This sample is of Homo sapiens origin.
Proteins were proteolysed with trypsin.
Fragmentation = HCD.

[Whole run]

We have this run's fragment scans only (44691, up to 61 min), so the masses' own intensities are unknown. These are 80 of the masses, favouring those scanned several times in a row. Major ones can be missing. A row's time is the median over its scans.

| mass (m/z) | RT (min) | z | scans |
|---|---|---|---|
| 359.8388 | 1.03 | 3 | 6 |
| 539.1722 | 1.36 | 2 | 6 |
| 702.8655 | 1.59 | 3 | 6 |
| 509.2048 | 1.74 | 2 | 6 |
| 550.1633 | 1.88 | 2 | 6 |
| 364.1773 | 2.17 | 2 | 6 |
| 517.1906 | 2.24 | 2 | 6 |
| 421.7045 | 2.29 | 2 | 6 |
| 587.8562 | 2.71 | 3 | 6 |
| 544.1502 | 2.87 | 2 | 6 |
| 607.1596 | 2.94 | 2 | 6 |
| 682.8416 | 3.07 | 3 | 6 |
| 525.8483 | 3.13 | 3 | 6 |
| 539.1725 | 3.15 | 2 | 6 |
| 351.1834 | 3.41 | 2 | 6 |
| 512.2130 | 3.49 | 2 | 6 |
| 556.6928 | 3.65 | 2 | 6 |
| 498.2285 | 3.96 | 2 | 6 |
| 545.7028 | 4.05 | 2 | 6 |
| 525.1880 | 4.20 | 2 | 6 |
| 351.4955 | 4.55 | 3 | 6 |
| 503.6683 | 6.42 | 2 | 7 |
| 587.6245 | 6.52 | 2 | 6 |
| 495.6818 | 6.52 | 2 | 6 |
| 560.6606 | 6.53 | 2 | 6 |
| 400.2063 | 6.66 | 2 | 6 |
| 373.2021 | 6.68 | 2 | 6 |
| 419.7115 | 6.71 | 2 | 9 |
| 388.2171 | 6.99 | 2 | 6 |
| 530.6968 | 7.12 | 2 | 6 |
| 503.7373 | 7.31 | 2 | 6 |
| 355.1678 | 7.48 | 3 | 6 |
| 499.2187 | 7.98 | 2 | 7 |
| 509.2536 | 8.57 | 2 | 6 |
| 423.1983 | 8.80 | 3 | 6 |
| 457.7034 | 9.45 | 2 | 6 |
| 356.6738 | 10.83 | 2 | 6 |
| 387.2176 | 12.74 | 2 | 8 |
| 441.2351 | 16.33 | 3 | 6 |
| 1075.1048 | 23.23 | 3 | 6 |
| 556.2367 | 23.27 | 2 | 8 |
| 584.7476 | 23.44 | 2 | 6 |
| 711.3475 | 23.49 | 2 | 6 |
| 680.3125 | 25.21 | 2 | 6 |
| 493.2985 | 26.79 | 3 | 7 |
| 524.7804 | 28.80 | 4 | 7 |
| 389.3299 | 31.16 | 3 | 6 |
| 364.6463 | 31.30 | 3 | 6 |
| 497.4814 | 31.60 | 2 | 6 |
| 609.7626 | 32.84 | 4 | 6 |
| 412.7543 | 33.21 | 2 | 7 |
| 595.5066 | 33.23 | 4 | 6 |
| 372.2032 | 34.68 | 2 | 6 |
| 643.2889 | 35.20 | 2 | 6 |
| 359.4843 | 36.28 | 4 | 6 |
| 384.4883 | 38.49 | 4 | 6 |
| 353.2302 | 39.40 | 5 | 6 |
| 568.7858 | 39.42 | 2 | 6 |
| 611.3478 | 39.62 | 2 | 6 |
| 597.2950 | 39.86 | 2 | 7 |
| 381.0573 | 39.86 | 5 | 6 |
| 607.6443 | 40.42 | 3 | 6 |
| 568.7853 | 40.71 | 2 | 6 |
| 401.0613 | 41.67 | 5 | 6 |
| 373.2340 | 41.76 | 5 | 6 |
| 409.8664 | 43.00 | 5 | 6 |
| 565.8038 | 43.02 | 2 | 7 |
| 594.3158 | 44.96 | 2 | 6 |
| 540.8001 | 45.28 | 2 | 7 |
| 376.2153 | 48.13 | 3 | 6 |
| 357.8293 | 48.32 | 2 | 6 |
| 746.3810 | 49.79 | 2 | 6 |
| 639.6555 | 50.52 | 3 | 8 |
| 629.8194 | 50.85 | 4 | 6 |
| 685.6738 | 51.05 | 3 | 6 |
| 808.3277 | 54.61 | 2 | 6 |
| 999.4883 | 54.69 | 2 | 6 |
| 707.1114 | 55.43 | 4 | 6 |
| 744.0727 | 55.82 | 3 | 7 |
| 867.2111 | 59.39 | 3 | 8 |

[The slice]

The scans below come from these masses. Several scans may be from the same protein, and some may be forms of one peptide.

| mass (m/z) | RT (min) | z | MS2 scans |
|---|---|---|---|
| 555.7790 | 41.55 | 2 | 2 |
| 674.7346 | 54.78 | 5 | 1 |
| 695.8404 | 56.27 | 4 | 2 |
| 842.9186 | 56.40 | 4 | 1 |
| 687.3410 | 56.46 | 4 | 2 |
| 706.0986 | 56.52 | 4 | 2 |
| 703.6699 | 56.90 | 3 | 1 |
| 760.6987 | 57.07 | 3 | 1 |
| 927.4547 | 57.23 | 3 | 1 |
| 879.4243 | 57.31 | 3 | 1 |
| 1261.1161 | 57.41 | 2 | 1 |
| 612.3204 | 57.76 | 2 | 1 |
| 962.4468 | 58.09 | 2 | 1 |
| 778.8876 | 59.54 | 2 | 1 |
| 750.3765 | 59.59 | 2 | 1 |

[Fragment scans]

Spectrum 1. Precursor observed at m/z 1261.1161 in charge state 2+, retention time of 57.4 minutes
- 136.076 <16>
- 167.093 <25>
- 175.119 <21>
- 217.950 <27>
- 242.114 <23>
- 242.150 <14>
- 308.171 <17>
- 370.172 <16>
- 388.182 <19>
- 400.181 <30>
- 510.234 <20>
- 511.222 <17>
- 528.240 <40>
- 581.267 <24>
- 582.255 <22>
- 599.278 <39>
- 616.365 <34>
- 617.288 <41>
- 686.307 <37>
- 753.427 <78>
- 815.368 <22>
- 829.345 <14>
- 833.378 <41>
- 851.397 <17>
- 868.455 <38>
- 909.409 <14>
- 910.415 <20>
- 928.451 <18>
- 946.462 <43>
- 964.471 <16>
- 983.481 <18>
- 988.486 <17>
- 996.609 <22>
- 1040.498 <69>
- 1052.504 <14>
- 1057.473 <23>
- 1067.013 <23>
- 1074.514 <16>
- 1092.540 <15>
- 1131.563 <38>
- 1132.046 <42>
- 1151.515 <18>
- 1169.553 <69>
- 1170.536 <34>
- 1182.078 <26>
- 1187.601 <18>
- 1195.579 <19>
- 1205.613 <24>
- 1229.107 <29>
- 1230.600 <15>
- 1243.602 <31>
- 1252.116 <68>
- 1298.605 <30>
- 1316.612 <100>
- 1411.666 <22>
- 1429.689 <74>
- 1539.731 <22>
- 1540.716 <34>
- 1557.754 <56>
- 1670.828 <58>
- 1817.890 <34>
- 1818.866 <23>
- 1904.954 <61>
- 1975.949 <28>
Best hit: GTTGTQASFLQLFEGDDHKVEQL [0.99]
Source protein: Adenylosuccinate lyase (ADSL, P30566)
Annotated peaks: b3-H2O = 242.114; y2-H2O = 242.150; int. TGTQ = 388.182; b5-H2O = 400.181; b6-H2O = 528.240; b7-H2O = 599.278; y5 = 616.365; b7 = 617.288; b8-H2O = 686.307; y6 = 753.427; b9-H2O = 833.378; b9 = 851.397; y7 = 868.455; b10-H2O = 946.462; b10 = 964.471; y8 = 983.481; y17++ = 988.486; y9 = 1040.498; y18++ = 1052.504; b20++ = 1067.013; b11-H2O = 1074.514; b11 = 1092.540; y20++ = 1131.563; y10-H2O = 1151.515; y10 = 1169.553; y21++ = 1182.078; b12-H2O = 1187.601; b22++ = 1195.579; b12 = 1205.613; prec-H2O++ = 1252.116; y11-H2O = 1298.605; y11 = 1316.612; y12-H2O = 1411.666; y12 = 1429.689; y13-H2O = 1539.731; y13-NH3 = 1540.716; y13 = 1557.754; y14 = 1670.828; y15 = 1817.890; y16 = 1904.954; y17 = 1975.949

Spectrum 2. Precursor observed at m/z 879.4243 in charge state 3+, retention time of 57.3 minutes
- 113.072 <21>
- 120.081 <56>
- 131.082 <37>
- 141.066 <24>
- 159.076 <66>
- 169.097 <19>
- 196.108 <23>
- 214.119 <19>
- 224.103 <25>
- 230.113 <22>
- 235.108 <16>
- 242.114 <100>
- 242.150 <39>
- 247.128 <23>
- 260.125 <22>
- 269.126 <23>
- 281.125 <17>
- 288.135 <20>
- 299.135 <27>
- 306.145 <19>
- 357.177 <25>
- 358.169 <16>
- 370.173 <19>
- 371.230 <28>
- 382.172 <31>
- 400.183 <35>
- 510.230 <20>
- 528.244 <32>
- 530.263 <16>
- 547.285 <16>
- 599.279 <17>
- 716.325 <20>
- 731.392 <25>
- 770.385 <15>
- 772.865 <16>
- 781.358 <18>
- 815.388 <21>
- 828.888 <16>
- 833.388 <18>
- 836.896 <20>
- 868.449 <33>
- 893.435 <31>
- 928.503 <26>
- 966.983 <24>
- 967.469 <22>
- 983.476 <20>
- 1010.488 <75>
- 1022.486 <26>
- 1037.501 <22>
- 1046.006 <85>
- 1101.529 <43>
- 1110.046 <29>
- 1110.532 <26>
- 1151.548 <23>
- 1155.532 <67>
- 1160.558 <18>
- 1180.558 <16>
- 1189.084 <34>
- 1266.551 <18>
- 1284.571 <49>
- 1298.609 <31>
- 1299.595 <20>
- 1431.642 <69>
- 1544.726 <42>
Against scan 1, the neutral mass is about 115.03 Da heavier. Shifted by that mass: scan 1's y5 to 731.392 (y6 here), y6 to 868.449 (y7 here), y7 to 983.476 (y8 here), y9 to 1155.532 (y10 here), y10 to 1284.571 (y11 here).
Best hit: GTTGTQASFLQLFEGDDHKVEQLD [0.99]
Source protein: Adenylosuccinate lyase (ADSL, P30566)
Annotated peaks: F immonium = 120.081; a2 = 131.082; b2-H2O = 141.066; b2 = 159.076; int. TQ = 230.113; int. SF = 235.108; b3-H2O = 242.114; int. LQ = 242.150; y2 = 247.128; b3 = 260.125; int. ASF-H2O = 288.135; b4-H2O = 299.135; int. ASF = 306.145; y3-H2O = 357.177; b5-H2O = 400.183; b6-H2O = 528.244; b7-H2O = 599.279; y12++ = 716.325; y6 = 731.392; y13++ = 772.865; b9-H2O = 833.388; y14++ = 836.896; y7 = 868.449; y15++ = 893.435; y16++ = 966.983; y8 = 983.476; y17++ = 1010.488; y18-NH3++ = 1037.501; y18++ = 1046.006; y19-NH3++ = 1101.529; y19++ = 1110.046; y20-H2O++ = 1151.548; y10 = 1155.532; y20++ = 1160.558; y21-NH3++ = 1180.558; y21++ = 1189.084; y11-H2O = 1266.551; y11 = 1284.571; y12 = 1431.642; y13 = 1544.726

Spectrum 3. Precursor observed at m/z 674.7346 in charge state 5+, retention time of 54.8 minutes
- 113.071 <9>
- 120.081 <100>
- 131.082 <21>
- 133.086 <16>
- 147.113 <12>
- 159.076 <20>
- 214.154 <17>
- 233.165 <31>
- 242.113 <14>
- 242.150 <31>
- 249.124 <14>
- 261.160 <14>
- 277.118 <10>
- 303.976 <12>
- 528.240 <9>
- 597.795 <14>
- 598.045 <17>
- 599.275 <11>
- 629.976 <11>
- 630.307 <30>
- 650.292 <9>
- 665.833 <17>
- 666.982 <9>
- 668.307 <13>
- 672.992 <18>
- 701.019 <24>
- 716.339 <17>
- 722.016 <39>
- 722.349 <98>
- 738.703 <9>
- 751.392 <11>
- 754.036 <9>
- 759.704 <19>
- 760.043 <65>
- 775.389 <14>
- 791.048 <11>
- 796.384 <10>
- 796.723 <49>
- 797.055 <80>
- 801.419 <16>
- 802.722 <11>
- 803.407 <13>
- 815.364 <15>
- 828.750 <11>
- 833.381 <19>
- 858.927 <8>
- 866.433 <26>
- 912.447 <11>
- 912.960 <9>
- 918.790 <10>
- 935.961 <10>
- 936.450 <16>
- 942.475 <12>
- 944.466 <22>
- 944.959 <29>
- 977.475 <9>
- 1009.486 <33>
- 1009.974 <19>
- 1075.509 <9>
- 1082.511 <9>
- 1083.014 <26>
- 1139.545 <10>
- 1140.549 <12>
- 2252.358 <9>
Against scan 2, the neutral mass is about 733.39 Da heavier. The peaks in common include that scan's b2. Shifted by that mass, divided by the ion's charge: scan 2's y12++ to 1083.014 (y18++ here), y13++ to 1139.545 (y19++ here).
Best hit: GTTGTQASFLQLFEGDDHKVEQ(deam)LDKM(ox)VTEK [0.80]
Source protein: Adenylosuccinate lyase (ADSL, P30566), if the peptide is right
Annotated peaks: F immonium = 120.081; a2 = 131.082; y1 = 147.113; b2 = 159.076; int. LQ-CO = 214.154; int. FL-CO = 233.165; b3-H2O = 242.113; int. LQ = 242.150; int. FE-CO = 249.124; int. FL = 261.160; int. FE = 277.118; b6-H2O = 528.240; b7-H2O = 599.275; y16+++ = 630.307; y18+++ = 722.349; y6 = 751.392; y19+++ = 760.043; y13++ = 801.419; y20+++ = 802.722; b9-H2O = 833.381; y14++ = 858.927; y7 = 866.433; y16-CH4SO++ = 912.960; y16-H2O++ = 935.961; y16-NH3++ = 936.450; y16++ = 944.959; y17-CH4SO++ = 977.475; y17++ = 1009.486; b11-NH3 = 1075.509; y18++ = 1083.014; y19++ = 1139.545

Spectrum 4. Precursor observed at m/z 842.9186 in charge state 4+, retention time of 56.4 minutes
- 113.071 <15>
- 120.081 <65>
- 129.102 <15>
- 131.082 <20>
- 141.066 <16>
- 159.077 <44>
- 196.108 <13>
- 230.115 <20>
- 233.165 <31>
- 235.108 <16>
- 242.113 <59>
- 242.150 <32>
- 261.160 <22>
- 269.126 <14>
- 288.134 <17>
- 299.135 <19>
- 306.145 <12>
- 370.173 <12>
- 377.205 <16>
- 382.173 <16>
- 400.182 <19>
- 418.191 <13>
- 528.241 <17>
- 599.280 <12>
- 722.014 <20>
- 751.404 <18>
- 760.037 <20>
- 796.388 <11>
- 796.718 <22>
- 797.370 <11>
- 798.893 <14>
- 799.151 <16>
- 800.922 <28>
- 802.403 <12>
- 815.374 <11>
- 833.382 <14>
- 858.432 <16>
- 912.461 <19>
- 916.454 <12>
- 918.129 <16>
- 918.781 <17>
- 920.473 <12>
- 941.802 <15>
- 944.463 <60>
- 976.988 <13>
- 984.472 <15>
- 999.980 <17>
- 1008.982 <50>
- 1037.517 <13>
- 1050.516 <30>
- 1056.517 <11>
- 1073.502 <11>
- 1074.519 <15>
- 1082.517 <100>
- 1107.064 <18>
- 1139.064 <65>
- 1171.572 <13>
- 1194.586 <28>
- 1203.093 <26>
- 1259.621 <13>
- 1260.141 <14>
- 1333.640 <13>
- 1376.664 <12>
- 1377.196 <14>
Against scan 2, the neutral mass is about 732.39 Da heavier. Shared peaks include that scan's b2. Shifted by that mass, divided by the ion's charge: that scan's y12++ to 1082.517 (y18++ here), y13++ to 1139.064 (y19++ here), y14++ to 1203.093 (y20++ here), y15++ to 1259.621 (y21++ here), y17++ to 1376.664 (y23++ here).
Best hit: GTTGTQASFLQLFEGDDHKVEQLDKM(ox)VTEK [0.99]
Source protein: Adenylosuccinate lyase (ADSL, P30566)
Annotated peaks: F immonium = 120.081; y1-H2O = 129.102; a2 = 131.082; b2-H2O = 141.066; b2 = 159.077; int. TQ = 230.115; int. FL-CO = 233.165; int. SF = 235.108; b3-H2O = 242.113; int. LQ = 242.150; int. FL = 261.160; int. ASF-H2O = 288.134; b4-H2O = 299.135; int. ASF = 306.145; y3 = 377.205; b5-H2O = 400.182; b5 = 418.191; b6-H2O = 528.241; b7-H2O = 599.280; y18+++ = 722.014; y6 = 751.404; b22+++ = 797.370; y13++ = 800.922; y20+++ = 802.403; b9-H2O = 833.382; y14++ = 858.432; y16-CH4SO++ = 912.461; y23+++ = 918.129; y24+++ = 941.802; y16++ = 944.463; y17-CH4SO++ = 976.988; y25+++ = 984.472; y17-H2O++ = 999.980; y17++ = 1008.982; y18-CH4SO++ = 1050.516; y18-H2O++ = 1073.502; b11-H2O = 1074.519; y18++ = 1082.517; y19-CH4SO++ = 1107.064; y19++ = 1139.064; y20-NH3++ = 1194.586; y20++ = 1203.093; y21++ = 1259.621; y23++ = 1376.664

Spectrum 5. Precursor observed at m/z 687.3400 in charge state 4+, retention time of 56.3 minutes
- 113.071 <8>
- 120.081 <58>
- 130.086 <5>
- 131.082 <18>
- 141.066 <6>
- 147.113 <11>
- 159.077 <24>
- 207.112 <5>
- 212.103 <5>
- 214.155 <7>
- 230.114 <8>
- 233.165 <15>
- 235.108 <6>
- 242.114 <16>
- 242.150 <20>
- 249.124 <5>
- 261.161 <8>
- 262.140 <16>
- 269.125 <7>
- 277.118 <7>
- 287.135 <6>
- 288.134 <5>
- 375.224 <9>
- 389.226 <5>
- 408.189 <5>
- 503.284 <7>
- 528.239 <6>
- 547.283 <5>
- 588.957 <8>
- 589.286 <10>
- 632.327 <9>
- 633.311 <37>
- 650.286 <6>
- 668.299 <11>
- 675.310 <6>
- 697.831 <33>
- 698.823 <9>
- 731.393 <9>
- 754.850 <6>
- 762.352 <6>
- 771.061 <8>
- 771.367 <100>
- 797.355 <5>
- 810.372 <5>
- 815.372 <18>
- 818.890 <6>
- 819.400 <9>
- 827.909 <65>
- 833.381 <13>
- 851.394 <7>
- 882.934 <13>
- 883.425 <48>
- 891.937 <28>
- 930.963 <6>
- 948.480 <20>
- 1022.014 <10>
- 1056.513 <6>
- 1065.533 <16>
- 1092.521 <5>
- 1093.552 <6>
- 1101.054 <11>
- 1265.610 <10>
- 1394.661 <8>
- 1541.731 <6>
Compared with scan 2, this peptide measures about 110.08 Da heavier. Recurring here: scan 2's b2. Moved by the same mass, divided by the ion's charge: scan 2's y10 to 1265.610 (y11 here), y11 to 1394.661 (y12 here), y12 to 1541.731 (y13 here), y12++ to 771.367 (y13++ here), y13++ to 827.909 (y14++ here).
Best hit: GTTGTQASFLQLFEGDD(-h2o)HKVEQLDK [0.75]; GTTGTQASFLQLFEGD(-h2o)DHKVEQLDK [0.10]
Localization is not certain.
Source protein: Adenylosuccinate lyase (ADSL, P30566)
Annotated peaks for the leading candidate: F immonium = 120.081; y1-NH3 = 130.086; a2 = 131.082; b2-H2O = 141.066; y1 = 147.113; b2 = 159.077; int. SF-CO = 207.112; int. TQ-H2O = 212.103; int. LQ-CO = 214.155; int. TQ = 230.114; int. FL-CO = 233.165; int. SF = 235.108; b3-H2O = 242.114; int. LQ = 242.150; int. FE-CO = 249.124; int. FL = 261.161; y2 = 262.140; int. GTQ-H2O = 269.125; int. FE = 277.118; int. GTQ = 287.135; y3 = 375.224; y4 = 503.284; b6-H2O = 528.239; y9++ = 547.283; y5 = 632.327; y11++ = 633.311; y12++ = 697.831; y6 = 731.393; y13-H2O++ = 762.352; y13++ = 771.367; y14-NH3++ = 819.400; y14++ = 827.909; b9-H2O = 833.381; b9 = 851.394; y15-H2O++ = 882.934; y15-NH3++ = 883.425; y15++ = 891.937; y16++ = 948.480; y17++ = 1022.014; y18++ = 1065.533; y19++ = 1101.054; y11 = 1265.610; y12 = 1394.661; y13 = 1541.731

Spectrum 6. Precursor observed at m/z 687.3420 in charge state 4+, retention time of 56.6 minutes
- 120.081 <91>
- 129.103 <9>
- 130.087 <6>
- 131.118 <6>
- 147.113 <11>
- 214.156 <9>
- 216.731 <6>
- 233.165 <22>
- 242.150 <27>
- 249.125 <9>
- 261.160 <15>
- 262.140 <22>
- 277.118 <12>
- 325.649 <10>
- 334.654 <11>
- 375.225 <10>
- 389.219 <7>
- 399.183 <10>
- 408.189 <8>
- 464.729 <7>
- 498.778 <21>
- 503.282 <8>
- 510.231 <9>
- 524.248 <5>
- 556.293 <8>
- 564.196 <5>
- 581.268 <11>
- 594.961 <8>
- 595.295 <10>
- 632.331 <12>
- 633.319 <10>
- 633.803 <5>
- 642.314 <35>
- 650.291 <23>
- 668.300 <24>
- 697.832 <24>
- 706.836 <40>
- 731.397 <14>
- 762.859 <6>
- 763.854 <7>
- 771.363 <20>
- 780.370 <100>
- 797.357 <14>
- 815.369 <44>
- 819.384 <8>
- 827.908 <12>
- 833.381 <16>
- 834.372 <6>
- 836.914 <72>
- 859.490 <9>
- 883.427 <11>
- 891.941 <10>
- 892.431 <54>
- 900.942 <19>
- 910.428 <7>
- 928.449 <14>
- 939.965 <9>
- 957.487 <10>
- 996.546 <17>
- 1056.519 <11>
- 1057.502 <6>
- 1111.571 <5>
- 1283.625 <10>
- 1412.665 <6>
Best hit: GT(-h2o)TGTQASFLQLFEGDDHKVEQLDK [0.35]; GTTGT(-h2o)QASFLQLFEGDDHKVEQLDK [0.25]; GTT(-h2o)GTQASFLQLFEGDDHKVEQLDK [0.25]
Localization is not certain.
Source protein: Adenylosuccinate lyase (ADSL, P30566)
Annotated peaks for the leading candidate: F immonium = 120.081; y1-H2O = 129.103; y1-NH3 = 130.087; y1 = 147.113; int. LQ-CO = 214.156; int. FL-CO = 233.165; int. LQ = 242.150; int. FE-CO = 249.125; int. FL = 261.160; y2 = 262.140; int. FE = 277.118; y3 = 375.225; int. FLQ = 389.219; y8++ = 498.778; y4 = 503.282; b6-H2O = 510.231; y9++ = 556.293; b7-H2O = 581.268; y5 = 632.331; y11-NH3++ = 633.803; y11++ = 642.314; b8-H2O = 668.300; y12-H2O++ = 697.832; y12++ = 706.836; y6 = 731.397; y13-H2O++ = 771.363; y13++ = 780.370; b9-H2O = 815.369; y14-H2O++ = 827.908; b9 = 833.381; y14++ = 836.914; y7 = 859.490; y15-H2O++ = 891.941; y15-NH3++ = 892.431; y15++ = 900.942; b10-H2O = 928.449; y16++ = 957.487; y8 = 996.546; b11-H2O = 1056.519; b11-NH3 = 1057.502; y9 = 1111.571; y11 = 1283.625; y12 = 1412.665

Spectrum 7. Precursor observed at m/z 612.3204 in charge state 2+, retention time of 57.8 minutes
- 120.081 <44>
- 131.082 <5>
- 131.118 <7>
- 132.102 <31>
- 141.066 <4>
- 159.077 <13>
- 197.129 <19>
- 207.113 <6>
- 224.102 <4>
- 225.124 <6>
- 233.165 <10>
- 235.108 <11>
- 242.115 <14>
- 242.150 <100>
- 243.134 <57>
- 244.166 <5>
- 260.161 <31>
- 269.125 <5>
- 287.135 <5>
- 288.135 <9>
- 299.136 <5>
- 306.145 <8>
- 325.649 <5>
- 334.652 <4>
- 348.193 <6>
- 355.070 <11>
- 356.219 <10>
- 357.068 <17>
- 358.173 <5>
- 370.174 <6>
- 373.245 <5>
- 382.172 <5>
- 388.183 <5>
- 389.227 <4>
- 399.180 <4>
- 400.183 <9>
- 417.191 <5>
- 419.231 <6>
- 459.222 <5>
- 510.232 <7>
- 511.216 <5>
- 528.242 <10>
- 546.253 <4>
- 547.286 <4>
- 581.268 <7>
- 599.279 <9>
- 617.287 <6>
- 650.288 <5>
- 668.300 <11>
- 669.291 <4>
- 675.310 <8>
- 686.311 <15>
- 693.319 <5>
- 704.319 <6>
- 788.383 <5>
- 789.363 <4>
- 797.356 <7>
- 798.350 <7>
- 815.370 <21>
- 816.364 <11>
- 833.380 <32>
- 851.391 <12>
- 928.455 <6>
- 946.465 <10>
Against scan 1, this peptide measures about 1297.59 Da lighter. Recurring here: scan 1's b7 and b9. Moved by the same mass: that scan's y12 to 132.102 (y1 here), y13 to 260.161 (y2 here), y14 to 373.245 (y3 here).
Best hit: GTTGTQASFLQL [0.99]
Source protein: Adenylosuccinate lyase (ADSL, P30566)
Annotated peaks: F immonium = 120.081; a2 = 131.082; y1 = 132.102; b2-H2O = 141.066; b2 = 159.077; int. SF-CO = 207.113; int. SF = 235.108; b3-H2O = 242.115; y2-H2O = 242.150; y2-NH3 = 243.134; y2 = 260.161; int. GTQ-H2O = 269.125; int. GTQ = 287.135; int. ASF-H2O = 288.135; b4-H2O = 299.136; int. ASF = 306.145; int. SFL = 348.193; y3-NH3 = 356.219; int. GTQA = 358.173; y3 = 373.245; int. TGTQ = 388.183; b5-H2O = 400.183; int. ASFL = 419.231; b6-H2O = 528.242; b6 = 546.253; b7-H2O = 599.279; b7 = 617.287; b8-H2O = 686.311; b8 = 704.319; b9-H2O = 833.380; b9 = 851.391; b10-H2O = 946.465

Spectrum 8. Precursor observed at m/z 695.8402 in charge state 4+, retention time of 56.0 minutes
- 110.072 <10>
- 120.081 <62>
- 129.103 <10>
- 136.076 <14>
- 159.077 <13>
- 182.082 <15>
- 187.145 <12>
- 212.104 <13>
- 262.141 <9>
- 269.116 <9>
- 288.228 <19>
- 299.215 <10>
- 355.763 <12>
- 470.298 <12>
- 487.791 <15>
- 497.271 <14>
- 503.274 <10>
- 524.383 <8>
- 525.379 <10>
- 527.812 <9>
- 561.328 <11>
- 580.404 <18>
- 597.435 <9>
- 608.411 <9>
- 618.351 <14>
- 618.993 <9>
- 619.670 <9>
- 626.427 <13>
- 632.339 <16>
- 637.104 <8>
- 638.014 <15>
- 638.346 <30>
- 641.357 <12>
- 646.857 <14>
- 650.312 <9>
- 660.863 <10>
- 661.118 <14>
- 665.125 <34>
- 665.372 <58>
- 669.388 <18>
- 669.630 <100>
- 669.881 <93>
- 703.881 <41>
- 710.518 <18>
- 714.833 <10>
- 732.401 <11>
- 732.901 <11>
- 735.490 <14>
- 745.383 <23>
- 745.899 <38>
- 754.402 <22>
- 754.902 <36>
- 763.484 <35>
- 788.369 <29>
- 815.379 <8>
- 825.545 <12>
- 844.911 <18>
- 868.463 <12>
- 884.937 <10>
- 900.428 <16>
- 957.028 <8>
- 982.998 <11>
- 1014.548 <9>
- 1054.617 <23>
Best hit: GTTGTQASFLQLFEGDDH(ox)KVEQLDK [0.35]
Source protein: Adenylosuccinate lyase (ADSL, P30566), if the peptide is right
Annotated peaks: H immonium = 110.072; F immonium = 120.081; y1-H2O = 129.103; b2 = 159.077; y2 = 262.141; y4 = 503.274; y11++ = 650.312; y12++ = 714.833; y13++ = 788.369; y14++ = 844.911; y15-NH3++ = 900.428

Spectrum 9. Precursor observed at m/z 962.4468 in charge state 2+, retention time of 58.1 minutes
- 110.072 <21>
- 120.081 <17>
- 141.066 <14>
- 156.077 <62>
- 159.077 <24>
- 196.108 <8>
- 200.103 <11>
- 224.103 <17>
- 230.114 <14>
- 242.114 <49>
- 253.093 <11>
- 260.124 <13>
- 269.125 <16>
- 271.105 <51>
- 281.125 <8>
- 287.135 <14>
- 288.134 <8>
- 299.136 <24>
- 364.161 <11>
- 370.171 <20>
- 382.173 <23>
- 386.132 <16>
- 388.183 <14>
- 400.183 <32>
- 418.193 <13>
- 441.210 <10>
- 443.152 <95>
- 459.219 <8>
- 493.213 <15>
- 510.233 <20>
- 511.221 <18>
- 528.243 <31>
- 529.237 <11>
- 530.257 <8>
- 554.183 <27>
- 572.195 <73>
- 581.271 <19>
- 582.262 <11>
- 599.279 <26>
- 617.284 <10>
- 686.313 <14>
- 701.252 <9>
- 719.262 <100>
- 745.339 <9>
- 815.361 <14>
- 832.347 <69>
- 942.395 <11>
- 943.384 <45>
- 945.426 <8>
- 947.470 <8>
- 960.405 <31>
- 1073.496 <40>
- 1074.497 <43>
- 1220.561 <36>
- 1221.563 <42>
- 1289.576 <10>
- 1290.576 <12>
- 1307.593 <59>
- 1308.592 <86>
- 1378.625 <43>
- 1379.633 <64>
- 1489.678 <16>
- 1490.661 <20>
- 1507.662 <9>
Compared with scan 1, this peptide measures about 597.34 Da lighter. The peaks in common include scan 1's b7. Moved by the same mass: scan 1's y9 to 443.152 (y4 here), y11 to 719.262 (y6 here), y12 to 832.347 (y7 here), y13 to 960.405 (y8 here), y14 to 1073.496 (y9 here).
Best hit: GTTGTQASFLQLFEGDDH [0.99]
Source protein: Adenylosuccinate lyase (ADSL, P30566)
Annotated peaks: H immonium = 110.072; F immonium = 120.081; b2-H2O = 141.066; y1 = 156.077; b2 = 159.077; int. QA = 200.103; int. TQ = 230.114; b3-H2O = 242.114; y2-H2O = 253.093; b3 = 260.124; int. GTQ-H2O = 269.125; y2 = 271.105; int. GTQ = 287.135; b4-H2O = 299.136; y3 = 386.132; int. TGTQ = 388.183; b5-H2O = 400.183; b5 = 418.193; y4 = 443.152; b6-H2O = 528.243; y5-H2O = 554.183; y5 = 572.195; b7-H2O = 599.279; b7 = 617.284; b8-H2O = 686.313; y6-H2O = 701.252; y6 = 719.262; y13-NH3++ = 745.339; y7 = 832.347; y8-H2O = 942.395; y8-NH3 = 943.384; y8 = 960.405; y9 = 1073.496; y9 13C = 1074.497; y10 = 1220.561; y10 13C = 1221.563; y11-H2O = 1289.576; y11-NH3 = 1290.576; y11 = 1307.593; y11 13C = 1308.592; y12 = 1378.625; y12 13C = 1379.633

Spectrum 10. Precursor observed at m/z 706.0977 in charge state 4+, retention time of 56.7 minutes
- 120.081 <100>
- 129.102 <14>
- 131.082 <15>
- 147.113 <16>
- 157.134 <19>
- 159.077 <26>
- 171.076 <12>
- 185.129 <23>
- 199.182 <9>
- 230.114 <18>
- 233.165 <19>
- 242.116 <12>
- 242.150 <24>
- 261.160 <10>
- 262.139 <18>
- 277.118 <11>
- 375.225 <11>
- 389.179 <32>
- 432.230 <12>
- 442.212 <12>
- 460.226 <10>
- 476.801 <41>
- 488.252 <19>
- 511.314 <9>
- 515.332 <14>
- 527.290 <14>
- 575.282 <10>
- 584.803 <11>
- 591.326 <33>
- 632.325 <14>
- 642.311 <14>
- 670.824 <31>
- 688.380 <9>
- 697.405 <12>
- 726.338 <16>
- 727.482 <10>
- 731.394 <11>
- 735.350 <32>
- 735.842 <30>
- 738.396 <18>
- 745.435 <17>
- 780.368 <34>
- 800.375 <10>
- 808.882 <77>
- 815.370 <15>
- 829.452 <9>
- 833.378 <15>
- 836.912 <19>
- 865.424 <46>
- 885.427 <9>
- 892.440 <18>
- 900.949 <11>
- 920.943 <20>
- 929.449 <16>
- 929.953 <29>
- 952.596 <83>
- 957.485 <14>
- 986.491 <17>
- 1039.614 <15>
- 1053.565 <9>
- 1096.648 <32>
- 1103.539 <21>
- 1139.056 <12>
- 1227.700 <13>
Best hit: GTTGTQASFLQLFEGDDH(cam)KVEQLDK [0.50]; GTTGTQASFLQLFEGDDHK(cam)VEQLDK [0.25]
Localization is not certain.
Source protein: Adenylosuccinate lyase (ADSL, P30566), if the peptide is right
Annotated peaks for the leading candidate: F immonium = 120.081; y1-H2O = 129.102; a2 = 131.082; y1 = 147.113; b2 = 159.077; int. TQ = 230.114; int. FL-CO = 233.165; b3-H2O = 242.116; int. LQ = 242.150; int. FL = 261.160; y2 = 262.139; int. FE = 277.118; y3 = 375.225; y8++ = 527.290; y9++ = 584.803; y5 = 632.325; y10++ = 642.311; y11++ = 670.824; y12-H2O++ = 726.338; y6 = 731.394; y12++ = 735.350; y13-NH3++ = 800.375; y13++ = 808.882; b9-H2O = 833.378; y14++ = 865.424; y15-NH3++ = 920.943; y15++ = 929.449; y15++ 13C = 929.953; y8 = 1053.565

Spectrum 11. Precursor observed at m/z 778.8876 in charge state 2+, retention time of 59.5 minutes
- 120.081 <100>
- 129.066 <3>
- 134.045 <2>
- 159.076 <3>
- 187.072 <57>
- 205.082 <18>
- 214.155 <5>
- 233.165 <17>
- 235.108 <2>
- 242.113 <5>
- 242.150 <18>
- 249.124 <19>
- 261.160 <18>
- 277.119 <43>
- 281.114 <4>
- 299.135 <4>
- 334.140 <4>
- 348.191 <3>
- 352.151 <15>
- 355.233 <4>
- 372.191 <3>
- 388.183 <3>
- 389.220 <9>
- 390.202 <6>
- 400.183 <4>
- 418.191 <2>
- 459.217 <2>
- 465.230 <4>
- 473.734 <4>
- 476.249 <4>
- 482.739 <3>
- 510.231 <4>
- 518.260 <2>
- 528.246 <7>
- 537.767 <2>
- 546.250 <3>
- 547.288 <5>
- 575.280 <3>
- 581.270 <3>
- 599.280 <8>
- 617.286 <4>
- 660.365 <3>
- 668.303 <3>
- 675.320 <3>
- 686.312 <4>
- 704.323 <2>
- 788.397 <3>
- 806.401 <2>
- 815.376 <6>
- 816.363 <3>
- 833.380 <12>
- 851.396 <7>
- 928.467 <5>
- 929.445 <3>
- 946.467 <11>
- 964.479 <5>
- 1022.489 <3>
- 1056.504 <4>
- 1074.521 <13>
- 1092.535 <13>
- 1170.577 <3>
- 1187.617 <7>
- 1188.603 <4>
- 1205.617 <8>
Compared with scan 7, this peptide measures about 333.13 Da heavier. The peaks in common include scan 7's b2, b6, b7, b8 and b9. Moved by the same mass: scan 7's y1 to 465.230 (y4 here).
Best hit: GTTGTQASFLQLFEG [0.99]
Source protein: Adenylosuccinate lyase (ADSL, P30566)
Annotated peaks: F immonium = 120.081; b2 = 159.076; y2-H2O = 187.072; y2 = 205.082; int. LQ-CO = 214.155; int. FL-CO = 233.165; int. SF = 235.108; b3-H2O = 242.113; int. LQ = 242.150; int. FE-CO = 249.124; int. FL = 261.160; int. FE = 277.119; b4-H2O = 299.135; y3-H2O = 334.140; int. SFL = 348.191; y3 = 352.151; int. LQL = 355.233; int. TGTQ = 388.183; int. FLQ = 389.220; a5 = 390.202; b5-H2O = 400.183; b5 = 418.191; y4 = 465.230; int. SFLQ = 476.249; a6 = 518.260; b6-H2O = 528.246; b6 = 546.250; y5-H2O = 575.280; b7-H2O = 599.280; b7 = 617.286; b8-H2O = 686.312; b8 = 704.323; b9-H2O = 833.380; b9 = 851.396; b10-H2O = 946.467; b10 = 964.479; b11-H2O = 1074.521; b11 = 1092.535; b12-H2O = 1187.617; b12-NH3 = 1188.603; b12 = 1205.617

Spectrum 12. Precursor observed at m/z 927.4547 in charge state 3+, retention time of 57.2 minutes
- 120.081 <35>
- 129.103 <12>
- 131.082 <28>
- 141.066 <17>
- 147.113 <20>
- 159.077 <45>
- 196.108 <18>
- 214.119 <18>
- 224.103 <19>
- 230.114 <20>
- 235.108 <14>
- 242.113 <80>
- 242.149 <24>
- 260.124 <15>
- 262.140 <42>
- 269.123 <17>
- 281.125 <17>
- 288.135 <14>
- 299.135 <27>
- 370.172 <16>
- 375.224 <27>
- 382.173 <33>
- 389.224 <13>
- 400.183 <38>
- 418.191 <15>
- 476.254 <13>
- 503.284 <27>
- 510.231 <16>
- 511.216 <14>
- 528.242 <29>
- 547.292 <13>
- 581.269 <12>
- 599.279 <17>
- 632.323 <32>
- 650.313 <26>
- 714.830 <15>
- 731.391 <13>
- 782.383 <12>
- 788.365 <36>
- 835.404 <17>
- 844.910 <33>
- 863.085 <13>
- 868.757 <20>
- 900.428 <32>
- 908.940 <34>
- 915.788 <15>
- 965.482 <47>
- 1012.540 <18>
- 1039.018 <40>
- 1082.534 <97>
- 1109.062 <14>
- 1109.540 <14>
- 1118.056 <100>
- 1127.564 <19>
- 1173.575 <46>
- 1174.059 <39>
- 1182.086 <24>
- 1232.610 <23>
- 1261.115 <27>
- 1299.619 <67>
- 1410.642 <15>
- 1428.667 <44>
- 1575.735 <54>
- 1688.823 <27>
Against scan 4, the neutral mass is about 588.30 Da lighter. Recurring here: that scan's b2 and b5. Shifted by that mass, divided by the ion's charge: scan 4's y16++ to 650.313 (y11++ here), y17++ to 714.830 (y12++ here), y18++ to 788.365 (y13++ here), y19++ to 844.910 (y14++ here), y20++ to 908.940 (y15++ here).
Best hit: GTTGTQASFLQLFEGDDH(ox)KVEQLDK [0.75]
Source protein: Adenylosuccinate lyase (ADSL, P30566), if the peptide is right
Annotated peaks: F immonium = 120.081; y1-H2O = 129.103; a2 = 131.082; b2-H2O = 141.066; y1 = 147.113; b2 = 159.077; int. TQ = 230.114; int. SF = 235.108; b3-H2O = 242.113; int. LQ = 242.149; b3 = 260.124; y2 = 262.140; b4-H2O = 299.135; y3 = 375.224; b5-H2O = 400.183; b5 = 418.191; int. SFLQ = 476.254; y4 = 503.284; b6-H2O = 528.242; b7-H2O = 599.279; y5 = 632.323; y11++ = 650.313; y12++ = 714.830; y6 = 731.391; y13++ = 788.365; y14++ = 844.910; y15-NH3++ = 900.428; y15++ = 908.940; y16++ = 965.482; y8 = 1012.540; y17++ = 1039.018; y18++ = 1082.534; y19++ = 1118.056; y9 = 1127.564; y20-NH3++ = 1173.575; y20++ = 1182.086; y21++ = 1232.610; y22++ = 1261.115; y11 = 1299.619; y12-H2O = 1410.642; y12 = 1428.667; y13 = 1575.735; y14 = 1688.823

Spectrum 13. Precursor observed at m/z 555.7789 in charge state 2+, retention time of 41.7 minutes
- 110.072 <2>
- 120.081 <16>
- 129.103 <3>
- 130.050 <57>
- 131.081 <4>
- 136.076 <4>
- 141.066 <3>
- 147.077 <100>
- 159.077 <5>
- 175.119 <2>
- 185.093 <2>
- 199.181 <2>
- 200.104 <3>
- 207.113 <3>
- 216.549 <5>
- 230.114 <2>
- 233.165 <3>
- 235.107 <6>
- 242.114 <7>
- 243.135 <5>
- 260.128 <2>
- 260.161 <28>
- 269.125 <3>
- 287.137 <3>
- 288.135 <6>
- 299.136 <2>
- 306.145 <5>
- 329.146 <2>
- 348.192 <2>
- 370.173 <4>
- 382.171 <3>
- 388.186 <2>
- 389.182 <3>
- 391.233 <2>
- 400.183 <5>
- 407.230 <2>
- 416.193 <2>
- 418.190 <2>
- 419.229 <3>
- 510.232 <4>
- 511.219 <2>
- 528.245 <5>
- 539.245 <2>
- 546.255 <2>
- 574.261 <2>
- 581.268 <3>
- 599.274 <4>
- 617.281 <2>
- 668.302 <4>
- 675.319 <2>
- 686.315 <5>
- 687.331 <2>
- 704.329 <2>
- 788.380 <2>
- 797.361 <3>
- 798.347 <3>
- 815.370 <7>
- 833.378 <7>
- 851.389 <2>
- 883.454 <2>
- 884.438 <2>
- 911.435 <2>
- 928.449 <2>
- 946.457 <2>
Against scan 7, this peptide measures about 113.08 Da lighter. Recurring here: scan 7's b2, b6, b7, b8 and b9. Shifted by that mass: that scan's y2 to 147.077 (y1 here), y3 to 260.161 (y2 here).
Best hit: GTTGTQASFLQ [0.99]
Source protein: Adenylosuccinate lyase (ADSL, P30566)
Annotated peaks: F immonium = 120.081; y1-NH3 = 130.050; a2 = 131.081; b2-H2O = 141.066; y1 = 147.077; b2 = 159.077; int. QA = 200.104; int. SF-CO = 207.113; int. TQ = 230.114; int. SF = 235.107; b3-H2O = 242.114; y2-NH3 = 243.135; b3 = 260.128; y2 = 260.161; int. GTQ-H2O = 269.125; int. GTQ = 287.137; int. ASF-H2O = 288.135; b4-H2O = 299.136; int. ASF = 306.145; int. SFL = 348.192; int. TGTQ = 388.186; b5-H2O = 400.183; y3 = 407.230; b5 = 418.190; int. ASFL = 419.229; b6-H2O = 528.245; b6 = 546.255; b7-H2O = 599.274; b7 = 617.281; b8-H2O = 686.315; b8 = 704.329; b9-H2O = 833.378; b9 = 851.389; b10-H2O = 946.457

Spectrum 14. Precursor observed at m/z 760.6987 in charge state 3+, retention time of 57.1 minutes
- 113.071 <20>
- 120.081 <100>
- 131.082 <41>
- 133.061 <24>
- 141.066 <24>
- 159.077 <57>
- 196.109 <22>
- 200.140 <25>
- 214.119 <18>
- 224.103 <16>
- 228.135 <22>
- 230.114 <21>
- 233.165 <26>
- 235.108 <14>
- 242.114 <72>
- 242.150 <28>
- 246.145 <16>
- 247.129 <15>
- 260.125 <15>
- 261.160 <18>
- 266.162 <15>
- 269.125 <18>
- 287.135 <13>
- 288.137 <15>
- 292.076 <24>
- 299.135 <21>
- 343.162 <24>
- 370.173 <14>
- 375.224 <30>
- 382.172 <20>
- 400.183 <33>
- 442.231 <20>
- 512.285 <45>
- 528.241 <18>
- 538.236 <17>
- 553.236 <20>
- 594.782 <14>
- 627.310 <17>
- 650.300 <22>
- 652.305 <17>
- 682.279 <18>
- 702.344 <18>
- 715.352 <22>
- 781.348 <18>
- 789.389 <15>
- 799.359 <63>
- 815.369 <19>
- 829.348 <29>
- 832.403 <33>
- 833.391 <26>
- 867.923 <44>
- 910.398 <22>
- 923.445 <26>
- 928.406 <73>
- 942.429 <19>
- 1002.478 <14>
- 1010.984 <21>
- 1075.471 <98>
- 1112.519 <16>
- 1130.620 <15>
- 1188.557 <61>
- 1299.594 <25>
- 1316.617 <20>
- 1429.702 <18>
Against scan 1, the neutral mass is about 241.14 Da lighter. Shifted by that mass: scan 1's y5 to 375.224 (y3 here), y6 to 512.285 (y4 here), y7 to 627.310 (y5 here), y9 to 799.359 (y7 here), y10 to 928.406 (y8 here).
Best hit: GTTGTQASFLQLFEGDDHKVE [0.99]
Source protein: Adenylosuccinate lyase (ADSL, P30566)
Annotated peaks: F immonium = 120.081; a2 = 131.082; b2-H2O = 141.066; b2 = 159.077; int. TQ = 230.114; int. FL-CO = 233.165; int. SF = 235.108; b3-H2O = 242.114; int. LQ = 242.150; y2 = 247.129; b3 = 260.125; int. FL = 261.160; int. HK = 266.162; int. GTQ-H2O = 269.125; int. GTQ = 287.135; b4-H2O = 299.135; y3 = 375.224; y7++ = 400.183; y4 = 512.285; b6-H2O = 528.241; y9++ = 538.236; y10++ = 594.782; y5 = 627.310; y11-NH3++ = 650.300; y12++ = 715.352; y7-H2O = 781.348; y7 = 799.359; y14++ = 832.403; y15++ = 867.923; y8-H2O = 910.398; y16-NH3++ = 923.445; y8 = 928.406; y18-NH3++ = 1002.478; y18++ = 1010.984; y9 = 1075.471; y10 = 1188.557; y11-NH3 = 1299.594; y11 = 1316.617; y12 = 1429.702

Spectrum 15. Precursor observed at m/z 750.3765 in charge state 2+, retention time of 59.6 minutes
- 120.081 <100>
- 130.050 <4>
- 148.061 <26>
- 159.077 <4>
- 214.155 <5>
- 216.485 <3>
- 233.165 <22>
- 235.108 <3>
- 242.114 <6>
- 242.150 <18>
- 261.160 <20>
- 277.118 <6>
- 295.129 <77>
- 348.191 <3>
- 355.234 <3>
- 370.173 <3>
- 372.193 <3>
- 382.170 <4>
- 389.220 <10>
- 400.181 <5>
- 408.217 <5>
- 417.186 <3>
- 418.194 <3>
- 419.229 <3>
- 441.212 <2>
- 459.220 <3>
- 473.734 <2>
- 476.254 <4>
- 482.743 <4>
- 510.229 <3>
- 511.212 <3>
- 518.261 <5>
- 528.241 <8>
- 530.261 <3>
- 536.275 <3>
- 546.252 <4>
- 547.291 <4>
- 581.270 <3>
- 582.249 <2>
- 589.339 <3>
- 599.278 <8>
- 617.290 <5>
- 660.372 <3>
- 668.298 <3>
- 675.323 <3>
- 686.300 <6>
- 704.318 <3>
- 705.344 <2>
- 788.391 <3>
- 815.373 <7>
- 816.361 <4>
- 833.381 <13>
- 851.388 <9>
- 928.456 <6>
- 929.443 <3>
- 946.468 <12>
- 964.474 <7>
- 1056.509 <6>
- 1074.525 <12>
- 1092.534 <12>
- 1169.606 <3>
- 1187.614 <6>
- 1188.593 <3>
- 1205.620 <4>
Compared with scan 11, the neutral mass is about 57.02 Da lighter. Recurring here: scan 11's b5, b6, b7, b8, b9, b10, b11 and b12. Moved by the same mass: scan 11's y2 to 148.061 (y1 here), y3 to 295.129 (y2 here), y4 to 408.217 (y3 here).
Best hit: GTTGTQASFLQLFE [0.99]
Source protein: Adenylosuccinate lyase (ADSL, P30566)
Annotated peaks: F immonium = 120.081; y1-H2O = 130.050; y1 = 148.061; b2 = 159.077; int. LQ-CO = 214.155; int. FL-CO = 233.165; int. SF = 235.108; b3-H2O = 242.114; int. LQ = 242.150; int. FL = 261.160; y2-H2O = 277.118; y2 = 295.129; int. SFL = 348.191; int. LQL = 355.234; int. FLQ = 389.220; b5-H2O = 400.181; y3 = 408.217; b5 = 418.194; int. ASFL = 419.229; int. SFLQ = 476.254; y4-H2O = 518.261; b6-H2O = 528.241; y4 = 536.275; b6 = 546.252; b7-H2O = 599.278; b7 = 617.290; b8 = 704.318; b9-H2O = 833.381; b9 = 851.388; b10-H2O = 946.468; b10 = 964.474; b11-H2O = 1074.525; b11 = 1092.534; b12-H2O = 1187.614; b12-NH3 = 1188.593; b12 = 1205.620

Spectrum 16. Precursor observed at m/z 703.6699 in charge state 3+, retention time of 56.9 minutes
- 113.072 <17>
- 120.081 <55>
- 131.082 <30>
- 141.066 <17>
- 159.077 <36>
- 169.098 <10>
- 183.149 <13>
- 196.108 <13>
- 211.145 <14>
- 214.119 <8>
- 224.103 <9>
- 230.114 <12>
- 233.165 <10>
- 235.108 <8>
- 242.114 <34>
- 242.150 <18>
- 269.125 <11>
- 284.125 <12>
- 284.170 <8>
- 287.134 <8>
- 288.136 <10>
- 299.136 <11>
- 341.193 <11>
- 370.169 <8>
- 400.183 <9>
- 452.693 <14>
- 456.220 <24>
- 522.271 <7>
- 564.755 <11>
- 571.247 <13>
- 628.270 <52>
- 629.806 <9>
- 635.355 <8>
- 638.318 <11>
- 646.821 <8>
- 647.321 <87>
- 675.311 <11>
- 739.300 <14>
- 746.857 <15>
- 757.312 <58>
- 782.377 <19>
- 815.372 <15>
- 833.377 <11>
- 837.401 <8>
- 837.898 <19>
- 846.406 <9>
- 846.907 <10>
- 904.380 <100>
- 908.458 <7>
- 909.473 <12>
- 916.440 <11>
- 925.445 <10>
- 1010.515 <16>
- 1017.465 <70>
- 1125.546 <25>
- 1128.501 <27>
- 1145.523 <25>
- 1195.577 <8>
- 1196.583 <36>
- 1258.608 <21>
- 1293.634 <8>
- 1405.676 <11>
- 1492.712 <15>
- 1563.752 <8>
Compared with scan 14, the neutral mass is about 171.09 Da lighter. The peaks in common include that scan's b2. Moved by the same mass: scan 14's y4 to 341.193 (y2 here), y5 to 456.220 (y3 here), y7 to 628.270 (y5 here), y8 to 757.312 (y6 here), y9 to 904.380 (y7 here).
Best hit: GTTGTQASFLQLFEGDDH(cam)K [0.60]; GTTGTQASFLQLFEGDD(cam)HK [0.10]
Localization is not certain.
Source protein: Adenylosuccinate lyase (ADSL, P30566), if the peptide is right
Annotated peaks for the leading candidate: F immonium = 120.081; a2 = 131.082; b2-H2O = 141.066; b2 = 159.077; int. TQ = 230.114; int. SF = 235.108; b3-H2O = 242.114; int. LQ = 242.150; int. GTQ-H2O = 269.125; int. GTQ = 287.134; b4-H2O = 299.136; y2 = 341.193; b5-H2O = 400.183; y7++ = 452.693; y3 = 456.220; y9-NH3++ = 564.755; y4 = 571.247; y5 = 628.270; y10++ = 629.806; y6-H2O = 739.300; y12++ = 746.857; y6 = 757.312; y13++ = 782.377; b9-H2O = 833.377; y14-H2O++ = 837.401; y14-NH3++ = 837.898; y14++ = 846.406; y14++ 13C = 846.907; y7 = 904.380; y16-H2O++ = 916.440; y16++ = 925.445; y8 = 1017.465; y9-NH3 = 1128.501; y9 = 1145.523; y10 = 1258.608; y11 = 1405.676; y12 = 1492.712; y13 = 1563.752

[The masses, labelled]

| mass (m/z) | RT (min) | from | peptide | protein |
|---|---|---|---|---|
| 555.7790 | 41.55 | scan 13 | GTTGTQASFLQ | ADSL |
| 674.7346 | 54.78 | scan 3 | GTTGTQASFLQLFEGDDHKVEQ(deam)LDKM(ox)VTEK (uncertain) | ADSL, if the peptide is right |
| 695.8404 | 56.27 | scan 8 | GTTGTQASFLQLFEGDDH(ox)KVEQLDK (only a guess) | ADSL, if the peptide is right |
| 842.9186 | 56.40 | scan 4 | GTTGTQASFLQLFEGDDHKVEQLDKM(ox)VTEK | ADSL |
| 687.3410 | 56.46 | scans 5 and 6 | GTTGTQASFLQLFEGDD(-h2o)HKVEQLDK (site uncertain) | ADSL |
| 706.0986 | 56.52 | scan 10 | GTTGTQASFLQLFEGDDH(cam)KVEQLDK (only a guess) | ADSL, if the peptide is right |
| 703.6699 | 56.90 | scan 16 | GTTGTQASFLQLFEGDDH(cam)K (uncertain) | ADSL, if the peptide is right |
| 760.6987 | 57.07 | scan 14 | GTTGTQASFLQLFEGDDHKVE | ADSL |
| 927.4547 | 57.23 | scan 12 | GTTGTQASFLQLFEGDDH(ox)KVEQLDK (uncertain) | ADSL, if the peptide is right |
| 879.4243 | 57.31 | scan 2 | GTTGTQASFLQLFEGDDHKVEQLD | ADSL |
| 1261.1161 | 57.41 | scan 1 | GTTGTQASFLQLFEGDDHKVEQL | ADSL |
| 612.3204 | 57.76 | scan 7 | GTTGTQASFLQL | ADSL |
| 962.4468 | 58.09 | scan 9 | GTTGTQASFLQLFEGDDH | ADSL |
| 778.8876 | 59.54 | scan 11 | GTTGTQASFLQLFEG | ADSL |
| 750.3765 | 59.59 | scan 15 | GTTGTQASFLQLFE | ADSL |

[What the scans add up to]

- Scans 1, 2, 4, 5, 6, 7, 9, 11, 13, 14 and 15: 10 peptides of Adenylosuccinate lyase (ADSL, P30566). These scans cover residues 200-229 of its 484 residues. Scans 3, 8, 10, 12 and 16 may belong here too.